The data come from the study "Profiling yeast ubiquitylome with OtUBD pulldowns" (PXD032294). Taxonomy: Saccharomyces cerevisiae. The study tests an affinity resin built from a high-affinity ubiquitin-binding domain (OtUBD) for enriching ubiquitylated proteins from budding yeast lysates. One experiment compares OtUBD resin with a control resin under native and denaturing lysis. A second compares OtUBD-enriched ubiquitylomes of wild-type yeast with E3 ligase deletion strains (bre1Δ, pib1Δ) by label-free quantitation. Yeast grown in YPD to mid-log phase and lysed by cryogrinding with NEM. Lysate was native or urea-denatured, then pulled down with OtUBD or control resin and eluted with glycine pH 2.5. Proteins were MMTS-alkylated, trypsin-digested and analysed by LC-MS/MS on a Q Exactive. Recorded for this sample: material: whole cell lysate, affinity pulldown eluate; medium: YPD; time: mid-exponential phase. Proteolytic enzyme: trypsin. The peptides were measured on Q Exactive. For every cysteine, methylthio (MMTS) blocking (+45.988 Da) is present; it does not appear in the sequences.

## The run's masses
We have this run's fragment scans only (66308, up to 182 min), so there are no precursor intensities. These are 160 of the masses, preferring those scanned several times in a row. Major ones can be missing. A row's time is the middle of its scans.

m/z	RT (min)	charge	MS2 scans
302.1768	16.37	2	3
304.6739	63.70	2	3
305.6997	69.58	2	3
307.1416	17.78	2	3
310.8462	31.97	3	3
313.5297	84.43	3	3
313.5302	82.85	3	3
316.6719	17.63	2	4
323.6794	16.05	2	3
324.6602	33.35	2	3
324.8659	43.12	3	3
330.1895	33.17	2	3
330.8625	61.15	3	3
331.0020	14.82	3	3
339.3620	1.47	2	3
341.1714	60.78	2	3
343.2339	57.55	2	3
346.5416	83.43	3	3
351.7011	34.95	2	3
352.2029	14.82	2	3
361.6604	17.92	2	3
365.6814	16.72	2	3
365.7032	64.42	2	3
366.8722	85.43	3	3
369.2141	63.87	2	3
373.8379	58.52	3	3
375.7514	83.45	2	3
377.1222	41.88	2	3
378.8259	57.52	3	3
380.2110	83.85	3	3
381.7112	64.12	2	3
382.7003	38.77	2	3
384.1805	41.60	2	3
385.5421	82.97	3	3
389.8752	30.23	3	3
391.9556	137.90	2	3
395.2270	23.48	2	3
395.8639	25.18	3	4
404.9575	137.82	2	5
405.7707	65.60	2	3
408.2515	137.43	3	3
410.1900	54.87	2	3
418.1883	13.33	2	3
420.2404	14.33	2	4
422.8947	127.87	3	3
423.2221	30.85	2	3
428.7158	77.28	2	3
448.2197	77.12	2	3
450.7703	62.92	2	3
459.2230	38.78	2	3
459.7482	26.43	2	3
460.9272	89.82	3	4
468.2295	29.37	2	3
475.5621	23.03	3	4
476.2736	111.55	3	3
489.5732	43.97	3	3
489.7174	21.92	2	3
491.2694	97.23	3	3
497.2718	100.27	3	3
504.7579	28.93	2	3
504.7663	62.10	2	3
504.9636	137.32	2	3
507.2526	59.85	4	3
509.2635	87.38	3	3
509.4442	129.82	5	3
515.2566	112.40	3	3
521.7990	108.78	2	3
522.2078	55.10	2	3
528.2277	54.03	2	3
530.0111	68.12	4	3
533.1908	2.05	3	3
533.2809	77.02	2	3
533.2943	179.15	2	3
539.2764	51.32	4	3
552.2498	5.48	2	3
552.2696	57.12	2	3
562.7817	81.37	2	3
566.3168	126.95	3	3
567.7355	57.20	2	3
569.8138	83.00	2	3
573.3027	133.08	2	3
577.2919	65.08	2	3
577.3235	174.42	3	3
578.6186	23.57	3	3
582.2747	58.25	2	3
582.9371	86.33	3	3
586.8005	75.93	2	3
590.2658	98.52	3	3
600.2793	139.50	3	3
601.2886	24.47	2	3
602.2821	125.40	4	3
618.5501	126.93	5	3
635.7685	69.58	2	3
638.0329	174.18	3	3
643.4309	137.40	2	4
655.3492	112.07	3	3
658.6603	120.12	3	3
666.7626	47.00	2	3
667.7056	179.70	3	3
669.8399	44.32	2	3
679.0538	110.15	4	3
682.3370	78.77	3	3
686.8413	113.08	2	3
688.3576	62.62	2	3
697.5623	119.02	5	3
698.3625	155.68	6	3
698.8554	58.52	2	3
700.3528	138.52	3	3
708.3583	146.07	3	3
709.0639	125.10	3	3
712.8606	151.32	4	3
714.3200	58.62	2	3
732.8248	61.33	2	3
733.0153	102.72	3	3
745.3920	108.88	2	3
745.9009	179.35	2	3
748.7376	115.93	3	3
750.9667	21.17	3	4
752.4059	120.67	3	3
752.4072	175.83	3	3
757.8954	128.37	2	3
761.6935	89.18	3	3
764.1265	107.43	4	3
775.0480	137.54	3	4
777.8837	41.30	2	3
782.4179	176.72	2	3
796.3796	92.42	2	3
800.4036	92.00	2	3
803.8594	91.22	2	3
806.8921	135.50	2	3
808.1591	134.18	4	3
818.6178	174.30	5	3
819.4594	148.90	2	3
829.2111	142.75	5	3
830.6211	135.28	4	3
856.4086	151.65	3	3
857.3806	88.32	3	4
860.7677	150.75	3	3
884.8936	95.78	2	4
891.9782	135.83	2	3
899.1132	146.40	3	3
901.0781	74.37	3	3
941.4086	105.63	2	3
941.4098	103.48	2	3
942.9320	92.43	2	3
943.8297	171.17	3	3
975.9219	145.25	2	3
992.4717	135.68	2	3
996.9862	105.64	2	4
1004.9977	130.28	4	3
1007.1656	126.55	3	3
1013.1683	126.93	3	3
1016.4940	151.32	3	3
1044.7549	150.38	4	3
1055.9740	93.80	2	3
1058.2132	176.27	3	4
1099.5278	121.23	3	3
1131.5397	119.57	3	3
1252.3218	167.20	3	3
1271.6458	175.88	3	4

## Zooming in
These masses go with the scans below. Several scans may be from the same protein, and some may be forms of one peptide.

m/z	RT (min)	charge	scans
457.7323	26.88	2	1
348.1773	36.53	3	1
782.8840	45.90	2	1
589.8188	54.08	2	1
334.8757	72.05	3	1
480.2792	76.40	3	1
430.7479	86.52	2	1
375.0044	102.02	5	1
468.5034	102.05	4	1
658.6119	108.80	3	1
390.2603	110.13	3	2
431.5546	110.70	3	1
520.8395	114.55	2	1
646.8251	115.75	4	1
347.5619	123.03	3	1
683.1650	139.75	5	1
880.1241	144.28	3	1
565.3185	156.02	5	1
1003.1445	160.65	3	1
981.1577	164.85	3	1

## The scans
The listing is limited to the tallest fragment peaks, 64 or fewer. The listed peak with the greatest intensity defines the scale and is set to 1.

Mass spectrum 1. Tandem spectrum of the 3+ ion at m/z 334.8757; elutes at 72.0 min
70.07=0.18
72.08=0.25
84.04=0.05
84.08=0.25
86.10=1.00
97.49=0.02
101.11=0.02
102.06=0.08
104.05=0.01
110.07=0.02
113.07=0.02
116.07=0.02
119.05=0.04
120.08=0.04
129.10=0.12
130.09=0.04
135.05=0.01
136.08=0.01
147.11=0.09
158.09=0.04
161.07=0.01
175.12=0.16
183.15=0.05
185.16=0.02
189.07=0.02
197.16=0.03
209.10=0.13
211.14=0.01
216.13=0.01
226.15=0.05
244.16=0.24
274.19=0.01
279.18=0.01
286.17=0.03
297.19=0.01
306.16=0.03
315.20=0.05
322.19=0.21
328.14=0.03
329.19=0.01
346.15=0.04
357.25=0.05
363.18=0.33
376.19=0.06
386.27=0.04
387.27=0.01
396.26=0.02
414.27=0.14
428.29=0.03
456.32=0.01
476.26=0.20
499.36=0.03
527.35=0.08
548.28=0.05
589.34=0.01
First choice: KSVVIIGMR, 0.99
Peak assignments: 175.12 y1; 306.16 y2; 363.18 y3; 476.26 y4; 589.34 y5; 216.13 b2; 315.20 b3; 414.27 b4; 527.35 b5; 158.09 y1-NH3; 346.15 y3-NH3; 297.19 b3-H2O; 396.26 b4-H2O; 101.11 a1; 386.27 a4; 499.36 a5; 161.07 internal GM-CO; 189.07 internal GM; 286.17 internal SVV; 72.08 imm(V); 84.08 imm(K-NH3); 86.10 imm(L/I); 104.05 imm(M)
Likely also present: AHIPEVLPK/3 at m/z 335.20, with 147.11 y1; 209.10 b2; 244.16 y2; 322.19 b3; 357.25 y3; 456.32 y4; 548.28 b5

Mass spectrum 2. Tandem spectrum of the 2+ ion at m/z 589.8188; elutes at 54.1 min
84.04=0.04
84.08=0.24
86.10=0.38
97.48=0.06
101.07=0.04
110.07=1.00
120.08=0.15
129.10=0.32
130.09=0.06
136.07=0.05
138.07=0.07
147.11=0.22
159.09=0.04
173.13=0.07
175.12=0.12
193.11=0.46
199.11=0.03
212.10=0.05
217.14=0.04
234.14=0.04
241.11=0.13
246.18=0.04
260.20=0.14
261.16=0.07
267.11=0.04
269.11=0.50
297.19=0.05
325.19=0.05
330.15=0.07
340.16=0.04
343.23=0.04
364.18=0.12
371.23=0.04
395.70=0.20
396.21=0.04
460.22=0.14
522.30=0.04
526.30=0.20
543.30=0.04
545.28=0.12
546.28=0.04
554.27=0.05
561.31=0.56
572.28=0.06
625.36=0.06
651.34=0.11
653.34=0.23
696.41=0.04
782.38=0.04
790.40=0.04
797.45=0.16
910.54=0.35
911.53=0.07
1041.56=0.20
First choice: HMLTAVHELK, 0.99
Peak assignments: 147.11 y1; 260.20 y2; 526.30 y4; 625.36 y5; 696.41 y6; 797.45 y7; 910.54 y8; 1041.56 y9; 269.11 b2; 554.27 b5; 653.34 b6; 790.40 b7; 395.70 b7²⁺; 460.22 b8²⁺; 129.10 y1-H2O; 130.09 y1-NH3; 371.23 y3-H2O; 364.18 b3-H2O; 241.11 a2; 267.11 internal HE; 84.04 imm(E-H2O); 84.08 imm(K-NH3); 86.10 imm(L/I); 110.07 imm(H)

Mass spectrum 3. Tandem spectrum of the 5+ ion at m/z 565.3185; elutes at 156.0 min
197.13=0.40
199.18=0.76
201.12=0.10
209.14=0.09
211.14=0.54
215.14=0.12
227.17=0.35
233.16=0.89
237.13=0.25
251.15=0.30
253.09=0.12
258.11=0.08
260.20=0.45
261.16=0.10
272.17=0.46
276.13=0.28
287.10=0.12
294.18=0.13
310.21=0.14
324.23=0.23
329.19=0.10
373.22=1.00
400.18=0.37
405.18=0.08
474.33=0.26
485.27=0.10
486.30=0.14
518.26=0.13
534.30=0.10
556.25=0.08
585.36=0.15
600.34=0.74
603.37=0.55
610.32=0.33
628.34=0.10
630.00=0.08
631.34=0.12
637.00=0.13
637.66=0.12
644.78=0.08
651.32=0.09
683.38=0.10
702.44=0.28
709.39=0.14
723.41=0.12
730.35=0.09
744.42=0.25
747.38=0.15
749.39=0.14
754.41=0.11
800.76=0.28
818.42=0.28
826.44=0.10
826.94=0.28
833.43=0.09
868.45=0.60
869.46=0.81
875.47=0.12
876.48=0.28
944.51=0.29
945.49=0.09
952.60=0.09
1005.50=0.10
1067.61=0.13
First choice: VPILGNDIIHVGYNIHDHLVETIIK, 0.99
Peak assignments: 260.20 y2; 474.33 y4; 603.37 y5; 702.44 y6; 1067.61 y9; 534.30 y9²⁺; 826.44 y14²⁺; 944.51 y16²⁺; 630.00 y16³⁺; 800.76 y21³⁺; 197.13 b2; 310.21 b3; 709.39 b7; 585.36 y5-H2O; 287.10 internal GND; 324.23 internal PIL; 400.18 internal LGND; 610.32 internal PILGND

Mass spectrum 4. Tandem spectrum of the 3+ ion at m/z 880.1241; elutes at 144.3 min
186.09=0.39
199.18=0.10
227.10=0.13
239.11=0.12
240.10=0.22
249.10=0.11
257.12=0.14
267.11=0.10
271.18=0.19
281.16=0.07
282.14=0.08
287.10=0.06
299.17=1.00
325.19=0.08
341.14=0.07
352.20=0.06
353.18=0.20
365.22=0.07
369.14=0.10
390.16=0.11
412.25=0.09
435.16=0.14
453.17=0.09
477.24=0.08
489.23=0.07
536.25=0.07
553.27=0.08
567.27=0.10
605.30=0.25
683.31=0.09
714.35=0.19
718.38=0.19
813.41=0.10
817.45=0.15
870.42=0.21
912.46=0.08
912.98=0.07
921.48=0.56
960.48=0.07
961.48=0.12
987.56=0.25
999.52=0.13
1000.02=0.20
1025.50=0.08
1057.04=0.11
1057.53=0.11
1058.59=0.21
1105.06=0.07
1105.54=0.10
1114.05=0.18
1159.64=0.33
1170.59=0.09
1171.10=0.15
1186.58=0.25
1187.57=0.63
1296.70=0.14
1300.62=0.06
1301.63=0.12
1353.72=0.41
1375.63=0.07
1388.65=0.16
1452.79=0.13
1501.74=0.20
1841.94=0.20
First choice: NALINN(+0.98)GVPEYVGHTAGLVIGAGGTSR, 0.95
Peak assignments: 477.24 y5; 605.30 y7; 718.38 y8; 817.45 y9; 987.56 y11; 1058.59 y12; 1159.64 y13; 1296.70 y14; 1353.72 y15; 1452.79 y16; 1841.94 y19; 921.48 y19²⁺; 999.52 y21²⁺; 1057.04 y22²⁺; 1114.05 y23²⁺; 1170.59 y24²⁺; 186.09 b2; 299.17 b3; 412.25 b4; 1186.58 b11; 912.46 y19-H2O²⁺; 1105.06 y23-H2O²⁺; 1105.54 y23-NH3²⁺; 281.16 b3-H2O; 282.14 b3-NH3; 271.18 a3; 227.10 internal PE; 239.11 internal HT; 287.10 internal NN(+0.98)G; 390.16 internal PEY; 489.23 internal VPEY; 683.31 internal PEYVGH; 1000.02 y21²⁺ 13C; 1171.10 y24²⁺ 13C

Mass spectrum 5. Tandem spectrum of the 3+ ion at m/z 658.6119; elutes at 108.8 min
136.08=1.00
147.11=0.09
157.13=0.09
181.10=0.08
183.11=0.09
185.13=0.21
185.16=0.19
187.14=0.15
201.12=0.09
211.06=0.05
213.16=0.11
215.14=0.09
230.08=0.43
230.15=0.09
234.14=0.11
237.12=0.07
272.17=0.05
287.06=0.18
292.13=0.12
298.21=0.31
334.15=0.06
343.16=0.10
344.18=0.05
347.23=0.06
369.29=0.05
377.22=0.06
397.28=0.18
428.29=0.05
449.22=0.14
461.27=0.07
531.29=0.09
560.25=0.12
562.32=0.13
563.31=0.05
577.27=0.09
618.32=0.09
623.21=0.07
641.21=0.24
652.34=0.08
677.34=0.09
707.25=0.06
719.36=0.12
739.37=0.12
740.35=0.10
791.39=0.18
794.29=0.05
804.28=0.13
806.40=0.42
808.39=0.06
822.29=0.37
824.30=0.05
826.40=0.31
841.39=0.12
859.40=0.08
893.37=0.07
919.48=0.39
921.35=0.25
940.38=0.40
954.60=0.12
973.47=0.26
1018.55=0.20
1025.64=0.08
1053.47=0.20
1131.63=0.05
First choice: HCPSSTYVICNDTNLSK, 0.99
Peak assignments: 147.11 y1; 234.14 y2; 347.23 y3; 461.27 y4; 562.32 y5; 677.34 y6; 791.39 y7; 940.38 y8; 1053.47 y9; 287.06 b2; 822.29 b7; 921.35 b8; 641.21 b6-H2O; 804.28 b7-H2O; 893.37 a8; 136.08 imm(Y)

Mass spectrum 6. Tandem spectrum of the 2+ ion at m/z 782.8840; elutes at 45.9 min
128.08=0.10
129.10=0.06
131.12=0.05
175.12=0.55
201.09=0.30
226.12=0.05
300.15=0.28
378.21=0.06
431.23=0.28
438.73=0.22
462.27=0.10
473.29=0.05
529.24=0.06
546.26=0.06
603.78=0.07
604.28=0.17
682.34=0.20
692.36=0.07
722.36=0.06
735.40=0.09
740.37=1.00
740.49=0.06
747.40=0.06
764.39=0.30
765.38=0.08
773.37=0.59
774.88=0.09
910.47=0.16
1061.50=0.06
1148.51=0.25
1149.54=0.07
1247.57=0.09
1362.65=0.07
First choice: AEVVSSDERESSLR with an M+1 precursor, 0.90
Peak assignments: 175.12 y1; 462.27 y4; 747.40 y6; 438.73 y7²⁺; 682.34 y12²⁺; 201.09 b2; 300.15 b3; 1148.51 y10-NH3; 1247.57 y11-NH3; 773.37 parent-H2O²⁺

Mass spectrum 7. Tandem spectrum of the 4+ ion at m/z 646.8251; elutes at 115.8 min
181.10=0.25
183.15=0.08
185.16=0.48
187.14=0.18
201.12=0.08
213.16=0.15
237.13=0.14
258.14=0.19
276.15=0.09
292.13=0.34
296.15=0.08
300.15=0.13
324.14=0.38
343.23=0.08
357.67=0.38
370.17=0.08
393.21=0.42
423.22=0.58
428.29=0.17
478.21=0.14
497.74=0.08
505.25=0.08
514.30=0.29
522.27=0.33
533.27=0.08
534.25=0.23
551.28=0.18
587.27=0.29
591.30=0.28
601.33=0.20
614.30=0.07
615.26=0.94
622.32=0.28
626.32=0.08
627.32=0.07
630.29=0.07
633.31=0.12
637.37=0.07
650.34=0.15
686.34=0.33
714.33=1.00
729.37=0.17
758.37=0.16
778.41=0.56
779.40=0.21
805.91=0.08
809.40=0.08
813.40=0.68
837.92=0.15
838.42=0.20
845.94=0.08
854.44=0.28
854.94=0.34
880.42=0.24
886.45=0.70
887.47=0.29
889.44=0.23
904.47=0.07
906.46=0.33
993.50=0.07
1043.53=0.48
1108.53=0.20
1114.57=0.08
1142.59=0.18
First choice: YQWHVVPGSQM(+15.99)LVHQGVAQFEK, 0.99
Peak assignments: 276.15 y2; 423.22 y3; 551.28 y4; 622.32 y5; 778.41 y7; 906.46 y8; 1043.53 y9; 522.27 y9²⁺; 1142.59 y10; 809.40 y14²⁺; 837.92 y15²⁺; 886.45 y16²⁺; 591.30 y16³⁺; 292.13 b2; 478.21 b3; 615.26 b4; 714.33 b5; 357.67 b5²⁺; 813.40 b6; 258.14 y2-H2O; 533.27 y4-H2O; 534.25 y4-NH3; 889.44 y8-NH3; 805.91 y15-CH4SO²⁺; 854.44 y16-CH4SO²⁺; 587.27 a4; 686.34 a5; 185.16 internal LV-CO; 213.16 internal LV; 237.13 internal HV; 296.15 internal WH-CO; 324.14 internal WH; 370.17 internal PGSQ; 630.29 internal PGSQM(+15.99)L; 838.42 y15²⁺ 13C; 854.94 y16-CH4SO²⁺ 13C

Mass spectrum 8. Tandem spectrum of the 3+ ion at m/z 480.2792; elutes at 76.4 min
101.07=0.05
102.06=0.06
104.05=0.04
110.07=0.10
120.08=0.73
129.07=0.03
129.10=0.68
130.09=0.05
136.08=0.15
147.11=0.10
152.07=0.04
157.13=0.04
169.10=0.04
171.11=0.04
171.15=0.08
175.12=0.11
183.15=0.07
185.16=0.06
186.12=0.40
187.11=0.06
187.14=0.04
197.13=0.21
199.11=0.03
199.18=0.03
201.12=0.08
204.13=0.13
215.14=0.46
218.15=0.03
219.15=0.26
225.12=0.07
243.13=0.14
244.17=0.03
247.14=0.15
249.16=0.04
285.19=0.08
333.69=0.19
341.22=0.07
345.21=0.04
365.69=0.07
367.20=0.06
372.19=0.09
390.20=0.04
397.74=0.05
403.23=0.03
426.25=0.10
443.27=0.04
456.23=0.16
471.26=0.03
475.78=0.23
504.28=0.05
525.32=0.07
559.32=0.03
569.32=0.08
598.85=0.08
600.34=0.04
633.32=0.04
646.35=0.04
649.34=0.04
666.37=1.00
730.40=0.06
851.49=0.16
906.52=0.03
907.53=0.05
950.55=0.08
First choice: ELFVVGKPIGHSR, 0.99
Peak assignments: 175.12 y1; 456.23 y4; 569.32 y5; 666.37 y6; 333.69 y6²⁺; 397.74 y7²⁺; 851.49 y8; 426.25 y8²⁺; 950.55 y9; 475.78 y9²⁺; 525.32 y10²⁺; 598.85 y11²⁺; 243.13 b2; 390.20 b3; 649.34 y6-NH3; 225.12 b2-H2O; 372.19 b3-H2O; 471.26 b4-H2O; 102.06 a1; 215.14 a2; 171.11 internal IG; 186.12 internal GK; 219.15 internal FV-CO; 247.14 internal FV; 285.19 internal VGK; 403.23 internal FVVG; 110.07 imm(H); 120.08 imm(F)

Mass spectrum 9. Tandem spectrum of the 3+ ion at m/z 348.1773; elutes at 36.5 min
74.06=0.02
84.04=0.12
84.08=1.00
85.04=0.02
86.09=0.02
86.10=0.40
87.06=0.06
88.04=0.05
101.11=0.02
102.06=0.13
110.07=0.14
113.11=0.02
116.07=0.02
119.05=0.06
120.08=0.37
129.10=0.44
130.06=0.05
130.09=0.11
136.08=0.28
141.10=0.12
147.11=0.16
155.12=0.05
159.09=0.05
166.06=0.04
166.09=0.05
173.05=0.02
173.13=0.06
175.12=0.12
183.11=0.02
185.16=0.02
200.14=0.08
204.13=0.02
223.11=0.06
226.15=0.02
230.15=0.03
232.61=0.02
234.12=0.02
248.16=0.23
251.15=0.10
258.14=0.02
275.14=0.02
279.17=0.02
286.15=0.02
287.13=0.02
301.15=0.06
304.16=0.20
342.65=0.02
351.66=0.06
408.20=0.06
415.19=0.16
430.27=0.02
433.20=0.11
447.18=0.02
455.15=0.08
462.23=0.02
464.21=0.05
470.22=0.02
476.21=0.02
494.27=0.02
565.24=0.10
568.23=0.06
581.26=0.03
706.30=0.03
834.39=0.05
First choice: NLLHSDDTK, 0.99
Peak assignments: 147.11 y1; 74.06 y1²⁺; 248.16 y2; 565.24 y5; 351.66 y6²⁺; 408.20 y7²⁺; 129.10 y1-H2O; 130.09 y1-NH3; 230.15 y2-H2O; 116.07 y2-NH3²⁺; 342.65 y6-H2O²⁺; 87.06 a1; 200.14 a2; 455.15 internal HSDD; 84.08 imm(K-NH3); 86.10 imm(L/I); 88.04 imm(D); 101.11 imm(K); 110.07 imm(H)

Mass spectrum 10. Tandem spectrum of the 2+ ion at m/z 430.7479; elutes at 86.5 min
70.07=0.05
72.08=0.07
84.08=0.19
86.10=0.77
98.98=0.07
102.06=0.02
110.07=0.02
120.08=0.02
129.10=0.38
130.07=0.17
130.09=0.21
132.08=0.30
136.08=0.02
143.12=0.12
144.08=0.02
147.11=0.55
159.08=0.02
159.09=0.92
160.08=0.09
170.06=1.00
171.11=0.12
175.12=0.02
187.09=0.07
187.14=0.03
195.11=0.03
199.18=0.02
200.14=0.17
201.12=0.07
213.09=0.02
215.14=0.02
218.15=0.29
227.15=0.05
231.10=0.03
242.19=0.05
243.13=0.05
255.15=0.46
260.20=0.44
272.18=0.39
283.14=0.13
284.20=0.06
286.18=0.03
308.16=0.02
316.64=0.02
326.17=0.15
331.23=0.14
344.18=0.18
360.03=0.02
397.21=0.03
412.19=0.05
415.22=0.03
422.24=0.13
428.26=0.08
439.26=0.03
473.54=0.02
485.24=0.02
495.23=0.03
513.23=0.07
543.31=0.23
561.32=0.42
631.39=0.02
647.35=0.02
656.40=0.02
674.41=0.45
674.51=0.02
First choice: WLETLAK, 0.99
Peak assignments: 147.11 y1; 218.15 y2; 331.23 y3; 561.32 y5; 674.41 y6; 129.10 y1-H2O; 130.09 y1-NH3; 201.12 y2-NH3; 543.31 y5-H2O; 656.40 y6-H2O; 272.18 a2; 422.24 parent-NH3²⁺; 187.14 internal TL-CO; 213.09 internal ET-H2O; 215.14 internal TL; 231.10 internal ET; 243.13 internal LE; 286.18 internal TLA; 326.17 internal LET-H2O; 344.18 internal LET; 415.22 internal ETLA; 84.08 imm(K-NH3); 86.10 imm(L/I); 102.06 imm(E); 159.09 imm(W)

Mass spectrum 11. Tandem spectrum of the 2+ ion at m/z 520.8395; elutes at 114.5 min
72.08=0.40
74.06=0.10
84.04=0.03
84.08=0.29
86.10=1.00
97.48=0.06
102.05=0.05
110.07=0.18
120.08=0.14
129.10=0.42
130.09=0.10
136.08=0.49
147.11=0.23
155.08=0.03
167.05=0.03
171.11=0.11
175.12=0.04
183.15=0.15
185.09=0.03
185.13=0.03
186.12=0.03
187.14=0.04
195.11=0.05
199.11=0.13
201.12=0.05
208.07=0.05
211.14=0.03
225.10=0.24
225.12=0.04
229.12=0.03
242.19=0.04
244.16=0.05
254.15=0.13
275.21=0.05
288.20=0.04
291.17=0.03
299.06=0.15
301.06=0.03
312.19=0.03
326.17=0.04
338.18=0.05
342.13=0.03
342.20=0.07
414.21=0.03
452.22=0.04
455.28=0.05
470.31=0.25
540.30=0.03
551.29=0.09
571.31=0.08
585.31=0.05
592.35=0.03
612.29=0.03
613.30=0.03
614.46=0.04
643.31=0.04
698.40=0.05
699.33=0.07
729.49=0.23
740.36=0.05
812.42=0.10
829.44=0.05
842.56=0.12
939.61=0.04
First choice: TPLDILLKK, 0.99
Peak assignments: 147.11 y1; 275.21 y2; 614.46 y5; 729.49 y6; 842.56 y7; 939.61 y8; 470.31 y8²⁺; 199.11 b2; 312.19 b3; 540.30 b5; 129.10 y1-H2O; 130.09 y1-NH3; 74.06 a1; 171.11 a2; 326.17 internal PLD; 342.20 internal LDI; 455.28 internal LDIL; 84.08 imm(K-NH3); 86.10 imm(L/I)

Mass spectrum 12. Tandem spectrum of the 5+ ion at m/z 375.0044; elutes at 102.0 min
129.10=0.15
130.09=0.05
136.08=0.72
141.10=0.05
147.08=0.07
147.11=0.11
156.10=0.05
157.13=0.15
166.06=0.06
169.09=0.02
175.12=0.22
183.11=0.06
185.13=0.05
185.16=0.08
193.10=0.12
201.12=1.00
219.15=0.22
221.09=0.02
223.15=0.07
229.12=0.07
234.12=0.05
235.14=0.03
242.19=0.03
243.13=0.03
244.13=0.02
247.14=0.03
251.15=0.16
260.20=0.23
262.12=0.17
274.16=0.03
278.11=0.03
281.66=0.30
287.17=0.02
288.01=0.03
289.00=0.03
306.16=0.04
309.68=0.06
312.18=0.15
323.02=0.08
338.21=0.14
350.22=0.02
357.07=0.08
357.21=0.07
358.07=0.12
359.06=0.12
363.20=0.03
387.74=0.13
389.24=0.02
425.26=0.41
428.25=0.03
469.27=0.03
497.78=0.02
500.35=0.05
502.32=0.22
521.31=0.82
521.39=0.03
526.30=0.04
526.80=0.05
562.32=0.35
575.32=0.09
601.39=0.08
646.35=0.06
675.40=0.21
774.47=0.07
First choice: ALKDFASSGGYVLHLHR, 0.99
Peak assignments: 175.12 y1; 312.18 y2; 425.26 y3; 562.32 y4; 281.66 y4²⁺; 675.40 y5; 338.21 y5²⁺; 774.47 y6; 387.74 y6²⁺; 469.27 y7²⁺; 497.78 y8²⁺; 526.30 y9²⁺; 185.13 b2; 428.25 b4; 575.32 b5; 646.35 b6; 157.13 a2; 278.11 internal GGY; 350.22 internal VLH; 357.21 internal LKD; 136.08 imm(Y); 526.80 y9²⁺ 13C

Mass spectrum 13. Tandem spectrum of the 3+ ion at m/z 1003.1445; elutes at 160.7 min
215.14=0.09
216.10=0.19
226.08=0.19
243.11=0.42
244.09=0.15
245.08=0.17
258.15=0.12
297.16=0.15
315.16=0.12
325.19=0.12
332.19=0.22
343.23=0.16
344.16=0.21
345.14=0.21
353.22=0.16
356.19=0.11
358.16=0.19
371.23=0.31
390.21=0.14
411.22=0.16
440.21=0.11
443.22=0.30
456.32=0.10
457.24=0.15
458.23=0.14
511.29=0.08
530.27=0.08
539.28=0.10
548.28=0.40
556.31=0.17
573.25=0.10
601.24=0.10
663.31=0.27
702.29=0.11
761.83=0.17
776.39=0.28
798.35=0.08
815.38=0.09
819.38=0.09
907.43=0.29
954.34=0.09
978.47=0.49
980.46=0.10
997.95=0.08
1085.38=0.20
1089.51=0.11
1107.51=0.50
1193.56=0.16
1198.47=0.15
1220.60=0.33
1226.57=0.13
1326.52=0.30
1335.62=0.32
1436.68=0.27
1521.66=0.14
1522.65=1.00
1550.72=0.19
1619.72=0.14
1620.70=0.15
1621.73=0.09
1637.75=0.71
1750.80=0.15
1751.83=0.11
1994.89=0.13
First choice: VTNQLTNEIDEISNTDIEAMLDHTYK, 0.99
Peak assignments: 411.22 y3; 548.28 y4; 663.31 y5; 776.39 y6; 907.43 y7; 978.47 y8; 1107.51 y9; 1220.60 y10; 1335.62 y11; 1436.68 y12; 1550.72 y13; 1637.75 y14; 819.38 y14²⁺; 1750.80 y15; 1994.89 y17; 997.95 y17²⁺; 1226.57 y21²⁺; 315.16 b3; 443.22 b4; 556.31 b5; 530.27 y4-H2O; 1089.51 y9-H2O; 1619.72 y14-H2O; 1620.70 y14-NH3; 297.16 b3-H2O; 539.28 b5-NH3; 215.14 internal LT; 216.10 internal TN; 226.08 internal NE-H2O; 243.11 internal NQ; 244.09 internal NE; 245.08 internal DE; 344.16 internal TNQ; 345.14 internal TNE; 356.19 internal NQL; 358.16 internal EID; 457.24 internal TNQL

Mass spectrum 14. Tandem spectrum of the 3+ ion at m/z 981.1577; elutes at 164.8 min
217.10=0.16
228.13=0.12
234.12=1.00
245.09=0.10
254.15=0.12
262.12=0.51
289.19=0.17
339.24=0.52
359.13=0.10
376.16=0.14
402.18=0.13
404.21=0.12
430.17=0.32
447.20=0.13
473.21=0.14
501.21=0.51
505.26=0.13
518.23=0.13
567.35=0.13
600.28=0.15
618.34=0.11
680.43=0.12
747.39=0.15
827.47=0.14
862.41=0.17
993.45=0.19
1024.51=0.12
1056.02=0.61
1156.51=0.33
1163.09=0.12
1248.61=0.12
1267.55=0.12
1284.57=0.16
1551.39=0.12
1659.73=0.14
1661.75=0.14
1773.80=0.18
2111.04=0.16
First choice: NFGGAAVTIPLKLDIM(+15.99)QYMDELTDAAK, 0.99
Peak assignments: 289.19 y3; 404.21 y4; 505.26 y5; 618.34 y6; 747.39 y7; 862.41 y8; 993.45 y9; 1156.51 y10; 1284.57 y11; 1659.73 y14; 2111.04 y18; 1056.02 y18²⁺; 1163.09 y20²⁺; 262.12 b2; 376.16 b4; 447.20 b5; 518.23 b6; 1267.55 y11-NH3; 245.09 b2-NH3; 359.13 b4-NH3; 430.17 b5-NH3; 501.21 b6-NH3; 600.28 b7-NH3; 234.12 a2; 339.24 internal PLK; 567.35 internal PLKLD; 680.43 internal PLKLDI

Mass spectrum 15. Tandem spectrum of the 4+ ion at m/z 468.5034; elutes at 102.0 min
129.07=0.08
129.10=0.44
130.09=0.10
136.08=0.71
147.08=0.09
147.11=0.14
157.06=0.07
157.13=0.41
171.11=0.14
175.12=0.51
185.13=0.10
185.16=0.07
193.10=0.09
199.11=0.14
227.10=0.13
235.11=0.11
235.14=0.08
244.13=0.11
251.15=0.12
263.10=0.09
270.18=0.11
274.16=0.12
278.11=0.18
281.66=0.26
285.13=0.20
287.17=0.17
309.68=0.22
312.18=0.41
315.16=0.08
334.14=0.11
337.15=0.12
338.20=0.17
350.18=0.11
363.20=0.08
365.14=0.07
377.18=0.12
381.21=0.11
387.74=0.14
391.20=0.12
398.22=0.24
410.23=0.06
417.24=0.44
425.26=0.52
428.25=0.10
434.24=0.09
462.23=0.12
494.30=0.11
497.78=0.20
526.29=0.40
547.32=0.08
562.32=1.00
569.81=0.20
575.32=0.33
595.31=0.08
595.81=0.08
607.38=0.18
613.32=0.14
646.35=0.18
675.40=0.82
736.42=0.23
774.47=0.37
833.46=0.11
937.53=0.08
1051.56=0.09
Same neutral mass as scan 12, at another charge and at about the same time. Shared peaks include scan 12's y4, y4²⁺, y5, y5²⁺, y6, y6²⁺, y8²⁺ and y9²⁺.
First choice: ALKDFASSGGYVLHLHR, 0.99
Peak assignments: 175.12 y1; 312.18 y2; 425.26 y3; 562.32 y4; 281.66 y4²⁺; 675.40 y5; 338.20 y5²⁺; 774.47 y6; 387.74 y6²⁺; 937.53 y7; 497.78 y8²⁺; 526.29 y9²⁺; 569.81 y10²⁺; 613.32 y11²⁺; 185.13 b2; 428.25 b4; 575.32 b5; 646.35 b6; 410.23 b4-H2O; 315.16 b6-NH3²⁺; 157.13 a2; 547.32 a5; 235.11 internal DF-CO; 244.13 internal KD; 251.15 internal LH; 263.10 internal DF; 278.11 internal GGY; 334.14 internal DFA; 365.14 internal SGGY; 377.18 internal GGYV; 391.20 internal KDF; 136.08 imm(Y)

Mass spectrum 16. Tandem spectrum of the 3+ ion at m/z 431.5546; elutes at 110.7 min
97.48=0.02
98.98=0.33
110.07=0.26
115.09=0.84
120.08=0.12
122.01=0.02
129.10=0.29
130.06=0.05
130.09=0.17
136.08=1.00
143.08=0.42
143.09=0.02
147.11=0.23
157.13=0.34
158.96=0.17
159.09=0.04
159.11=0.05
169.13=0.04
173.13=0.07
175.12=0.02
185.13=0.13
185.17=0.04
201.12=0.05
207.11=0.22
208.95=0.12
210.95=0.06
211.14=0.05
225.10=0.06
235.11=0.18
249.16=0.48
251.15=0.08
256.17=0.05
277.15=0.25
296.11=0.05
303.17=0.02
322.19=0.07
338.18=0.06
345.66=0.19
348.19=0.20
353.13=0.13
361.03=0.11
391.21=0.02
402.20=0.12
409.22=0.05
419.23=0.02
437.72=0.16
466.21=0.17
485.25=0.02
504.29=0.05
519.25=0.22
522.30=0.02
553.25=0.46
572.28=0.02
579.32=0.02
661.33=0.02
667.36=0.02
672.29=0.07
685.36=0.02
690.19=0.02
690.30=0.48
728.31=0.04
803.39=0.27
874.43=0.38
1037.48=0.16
First choice: AALYALHSLGCK, 0.99
Peak assignments: 147.11 y1; 296.11 y2; 353.13 y3; 466.21 y4; 553.25 y5; 690.30 y6; 345.66 y6²⁺; 803.39 y7; 402.20 y7²⁺; 874.43 y8; 437.72 y8²⁺; 1037.48 y9; 519.25 y9²⁺; 143.08 b2; 256.17 b3; 419.23 b4; 129.10 y1-H2O; 130.09 y1-NH3; 225.10 y4-NH3²⁺; 672.29 y6-H2O; 115.09 a2; 157.13 internal AL-CO; 173.13 internal SL-CO; 185.13 internal AL; 201.12 internal SL; 207.11 internal YA-CO; 235.11 internal YA; 249.16 internal LY-CO; 251.15 internal LH; 277.15 internal LY; 322.19 internal ALH; 338.18 internal LHS; 348.19 internal ALY; 409.22 internal ALHS; 485.25 internal YALH; 110.07 imm(H); 136.08 imm(Y)

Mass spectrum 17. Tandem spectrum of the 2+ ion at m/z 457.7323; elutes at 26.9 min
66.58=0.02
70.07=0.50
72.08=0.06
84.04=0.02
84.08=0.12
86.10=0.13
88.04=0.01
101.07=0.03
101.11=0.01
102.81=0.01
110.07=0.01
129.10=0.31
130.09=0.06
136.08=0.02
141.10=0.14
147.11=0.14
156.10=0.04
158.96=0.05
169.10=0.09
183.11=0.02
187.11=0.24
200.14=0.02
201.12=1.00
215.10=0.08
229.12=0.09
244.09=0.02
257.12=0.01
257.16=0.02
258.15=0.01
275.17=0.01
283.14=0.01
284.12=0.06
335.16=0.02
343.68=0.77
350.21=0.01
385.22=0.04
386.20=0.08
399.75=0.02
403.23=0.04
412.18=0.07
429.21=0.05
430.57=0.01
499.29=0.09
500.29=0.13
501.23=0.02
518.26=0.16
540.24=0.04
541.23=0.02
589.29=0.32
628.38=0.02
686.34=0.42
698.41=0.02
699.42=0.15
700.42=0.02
First choice: DIPADQQK, 0.99
Peak assignments: 147.11 y1; 275.17 y2; 403.23 y3; 518.26 y4; 589.29 y5; 686.34 y6; 343.68 y6²⁺; 229.12 b2; 129.10 y1-H2O; 130.09 y1-NH3; 257.16 y2-H2O; 258.15 y2-NH3; 385.22 y3-H2O; 386.20 y3-NH3; 501.23 y4-NH3; 335.16 y6-NH3²⁺; 88.04 a1; 201.12 a2; 141.10 internal PA-CO; 169.10 internal PA; 244.09 internal DQ; 257.12 internal QQ; 284.12 internal PAD; 412.18 internal PADQ; 540.24 internal PADQQ; 70.07 imm(P); 84.04 imm(Q-NH3); 84.08 imm(K-NH3); 86.10 imm(L/I); 101.07 imm(Q); 101.11 imm(K)

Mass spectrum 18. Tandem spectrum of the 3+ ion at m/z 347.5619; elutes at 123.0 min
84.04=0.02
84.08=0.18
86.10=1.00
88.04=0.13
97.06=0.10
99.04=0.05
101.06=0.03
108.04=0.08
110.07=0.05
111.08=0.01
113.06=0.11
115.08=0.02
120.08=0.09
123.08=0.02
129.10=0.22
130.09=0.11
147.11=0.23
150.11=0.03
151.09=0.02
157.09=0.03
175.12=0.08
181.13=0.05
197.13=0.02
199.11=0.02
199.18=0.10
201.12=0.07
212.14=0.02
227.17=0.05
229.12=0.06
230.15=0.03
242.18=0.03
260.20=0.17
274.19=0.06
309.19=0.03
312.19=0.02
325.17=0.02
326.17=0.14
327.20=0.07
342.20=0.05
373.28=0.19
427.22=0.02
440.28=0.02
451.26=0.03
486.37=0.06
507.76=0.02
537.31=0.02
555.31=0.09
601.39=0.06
First choice: KTPLDILLK, 0.99
Peak assignments: 147.11 y1; 260.20 y2; 373.28 y3; 486.37 y4; 601.39 y5; 230.15 b2; 327.20 b3; 440.28 b4; 555.31 b5; 129.10 y1-H2O; 130.09 y1-NH3; 242.18 y2-H2O; 212.14 b2-H2O; 309.19 b3-H2O; 537.31 b5-H2O; 199.11 internal TP; 199.18 internal IL-CO; 201.12 internal LD-CO; 227.17 internal IL; 229.12 internal LD; 326.17 internal PLD; 342.20 internal LDI; 427.22 internal TPLD; 84.08 imm(K-NH3); 86.10 imm(L/I); 88.04 imm(D)

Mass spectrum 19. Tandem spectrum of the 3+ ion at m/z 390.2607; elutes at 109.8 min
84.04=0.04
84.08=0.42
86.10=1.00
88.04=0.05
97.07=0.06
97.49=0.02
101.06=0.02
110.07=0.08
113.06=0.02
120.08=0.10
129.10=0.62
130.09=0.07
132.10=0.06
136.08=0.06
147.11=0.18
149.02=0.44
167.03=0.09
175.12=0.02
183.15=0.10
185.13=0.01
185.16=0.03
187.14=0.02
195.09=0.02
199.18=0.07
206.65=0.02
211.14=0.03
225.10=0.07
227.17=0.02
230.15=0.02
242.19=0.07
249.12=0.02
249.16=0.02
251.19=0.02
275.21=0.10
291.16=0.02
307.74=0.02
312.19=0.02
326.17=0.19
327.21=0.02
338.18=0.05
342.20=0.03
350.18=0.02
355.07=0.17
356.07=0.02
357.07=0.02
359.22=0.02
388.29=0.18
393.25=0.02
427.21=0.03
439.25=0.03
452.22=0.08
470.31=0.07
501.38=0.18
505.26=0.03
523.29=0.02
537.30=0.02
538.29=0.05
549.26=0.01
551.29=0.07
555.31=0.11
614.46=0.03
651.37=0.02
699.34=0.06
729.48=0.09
Against scan 11, this peptide measures about 128.10 Da heavier. The peaks in common include that scan's y1, y2, y5, y6 and y8²⁺. Shifted by that mass: scan 11's b2 to 327.21 (b3 here).
First choice: KTPLDILLKK, 0.99
Peak assignments: 147.11 y1; 275.21 y2; 388.29 y3; 501.38 y4; 251.19 y4²⁺; 614.46 y5; 307.74 y5²⁺; 729.48 y6; 470.31 y8²⁺; 230.15 b2; 327.21 b3; 555.31 b5; 129.10 y1-H2O; 130.09 y1-NH3; 537.30 b5-H2O; 538.29 b5-NH3; 651.37 b6-NH3; 312.19 internal TPL; 326.17 internal PLD; 342.20 internal LDI; 427.21 internal TPLD; 439.25 internal PLDI; 84.08 imm(K-NH3); 86.10 imm(L/I); 88.04 imm(D)

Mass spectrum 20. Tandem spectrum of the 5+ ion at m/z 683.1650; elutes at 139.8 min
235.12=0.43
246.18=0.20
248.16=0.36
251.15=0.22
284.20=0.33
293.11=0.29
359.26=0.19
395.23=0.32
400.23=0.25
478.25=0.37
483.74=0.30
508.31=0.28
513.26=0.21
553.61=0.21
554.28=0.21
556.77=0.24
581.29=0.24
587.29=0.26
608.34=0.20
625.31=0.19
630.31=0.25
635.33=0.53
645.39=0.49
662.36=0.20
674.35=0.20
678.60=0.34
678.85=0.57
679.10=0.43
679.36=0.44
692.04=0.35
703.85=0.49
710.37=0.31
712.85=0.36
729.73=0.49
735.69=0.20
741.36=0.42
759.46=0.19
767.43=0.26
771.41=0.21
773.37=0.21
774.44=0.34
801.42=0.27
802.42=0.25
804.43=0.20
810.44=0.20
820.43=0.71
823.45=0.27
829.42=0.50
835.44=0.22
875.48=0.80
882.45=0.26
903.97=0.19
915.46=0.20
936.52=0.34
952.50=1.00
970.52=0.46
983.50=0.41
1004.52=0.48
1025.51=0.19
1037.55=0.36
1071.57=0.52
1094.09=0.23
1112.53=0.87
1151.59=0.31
First choice: SPILHNTGYEILGLPHKFDKFETESAQLVK, 0.99
Peak assignments: 246.18 y2; 359.26 y3; 645.39 y6; 774.44 y7; 875.48 y8; 1004.52 y9; 1151.59 y10; 835.44 y14²⁺; 903.97 y15²⁺; 952.50 y16²⁺; 635.33 y16³⁺; 1037.55 y18²⁺; 692.04 y18³⁺; 1094.09 y19²⁺; 729.73 y19³⁺; 767.43 y20³⁺; 810.44 y21³⁺; 662.36 b6; 820.43 b8; 983.50 b9; 1112.53 b10; 556.77 b10²⁺; 802.42 b8-H2O; 235.12 internal PH; 251.15 internal LH; 284.20 internal ILG; 293.11 internal YE; 625.31 internal PHKFD
Likely also present: RGSVPANFHGNSLSPHTFISDLFTK/4 at m/z 683.10, with 248.16 y2; 395.23 y3; 508.31 y4; 710.37 y6; 823.45 y7; 970.52 y8; 1071.57 y9

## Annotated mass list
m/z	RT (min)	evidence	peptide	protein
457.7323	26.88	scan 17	DIPADQQK	ARO1
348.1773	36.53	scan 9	NLLHSDDTK	ARO1
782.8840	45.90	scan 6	AEVVSSDERESSLR with an M+1 precursor	ARO1
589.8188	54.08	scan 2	HMLTAVHELK	ARO1
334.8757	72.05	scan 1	KSVVIIGMR	ARO1
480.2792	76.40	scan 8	ELFVVGKPIGHSR	ARO1
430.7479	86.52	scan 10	WLETLAK	ARO1
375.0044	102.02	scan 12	ALKDFASSGGYVLHLHR	ARO1
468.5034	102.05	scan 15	ALKDFASSGGYVLHLHR	ARO1
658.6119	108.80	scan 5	HCPSSTYVICNDTNLSK	ARO1
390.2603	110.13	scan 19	KTPLDILLKK	ARO1
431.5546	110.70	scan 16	AALYALHSLGCK	ARO1
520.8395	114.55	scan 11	TPLDILLKK	ARO1
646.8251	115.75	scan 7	YQWHVVPGSQM(+15.99)LVHQGVAQFEK	ARO1
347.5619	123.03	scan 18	KTPLDILLK	ARO1
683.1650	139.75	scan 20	SPILHNTGYEILGLPHKFDKFETESAQLVK	ARO1
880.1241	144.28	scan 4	NALINN(+0.98)GVPEYVGHTAGLVIGAGGTSR	ARO1
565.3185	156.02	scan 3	VPILGNDIIHVGYNIHDHLVETIIK	ARO1
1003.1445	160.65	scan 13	VTNQLTNEIDEISNTDIEAMLDHTYK	ARO1
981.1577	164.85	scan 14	NFGGAAVTIPLKLDIM(+15.99)QYMDELTDAAK	ARO1

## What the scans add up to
- Scans 1, 2, 3, 4, 5, 6, 7, 8, 9, 10, 11, 12, 13, 14, 15, 16, 17, 18, 19 and 20: 19 peptides of Pentafunctional AROM polypeptide (ARO1, P08566). These scans cover residues 7-48, 174-180, 224-249, 259-272, 350-359, 410-417, 446-464, 889-897, 981-997, 1308-1350, 1359-1385, 1413-1451 and 1549-1570 of its 1588 residues.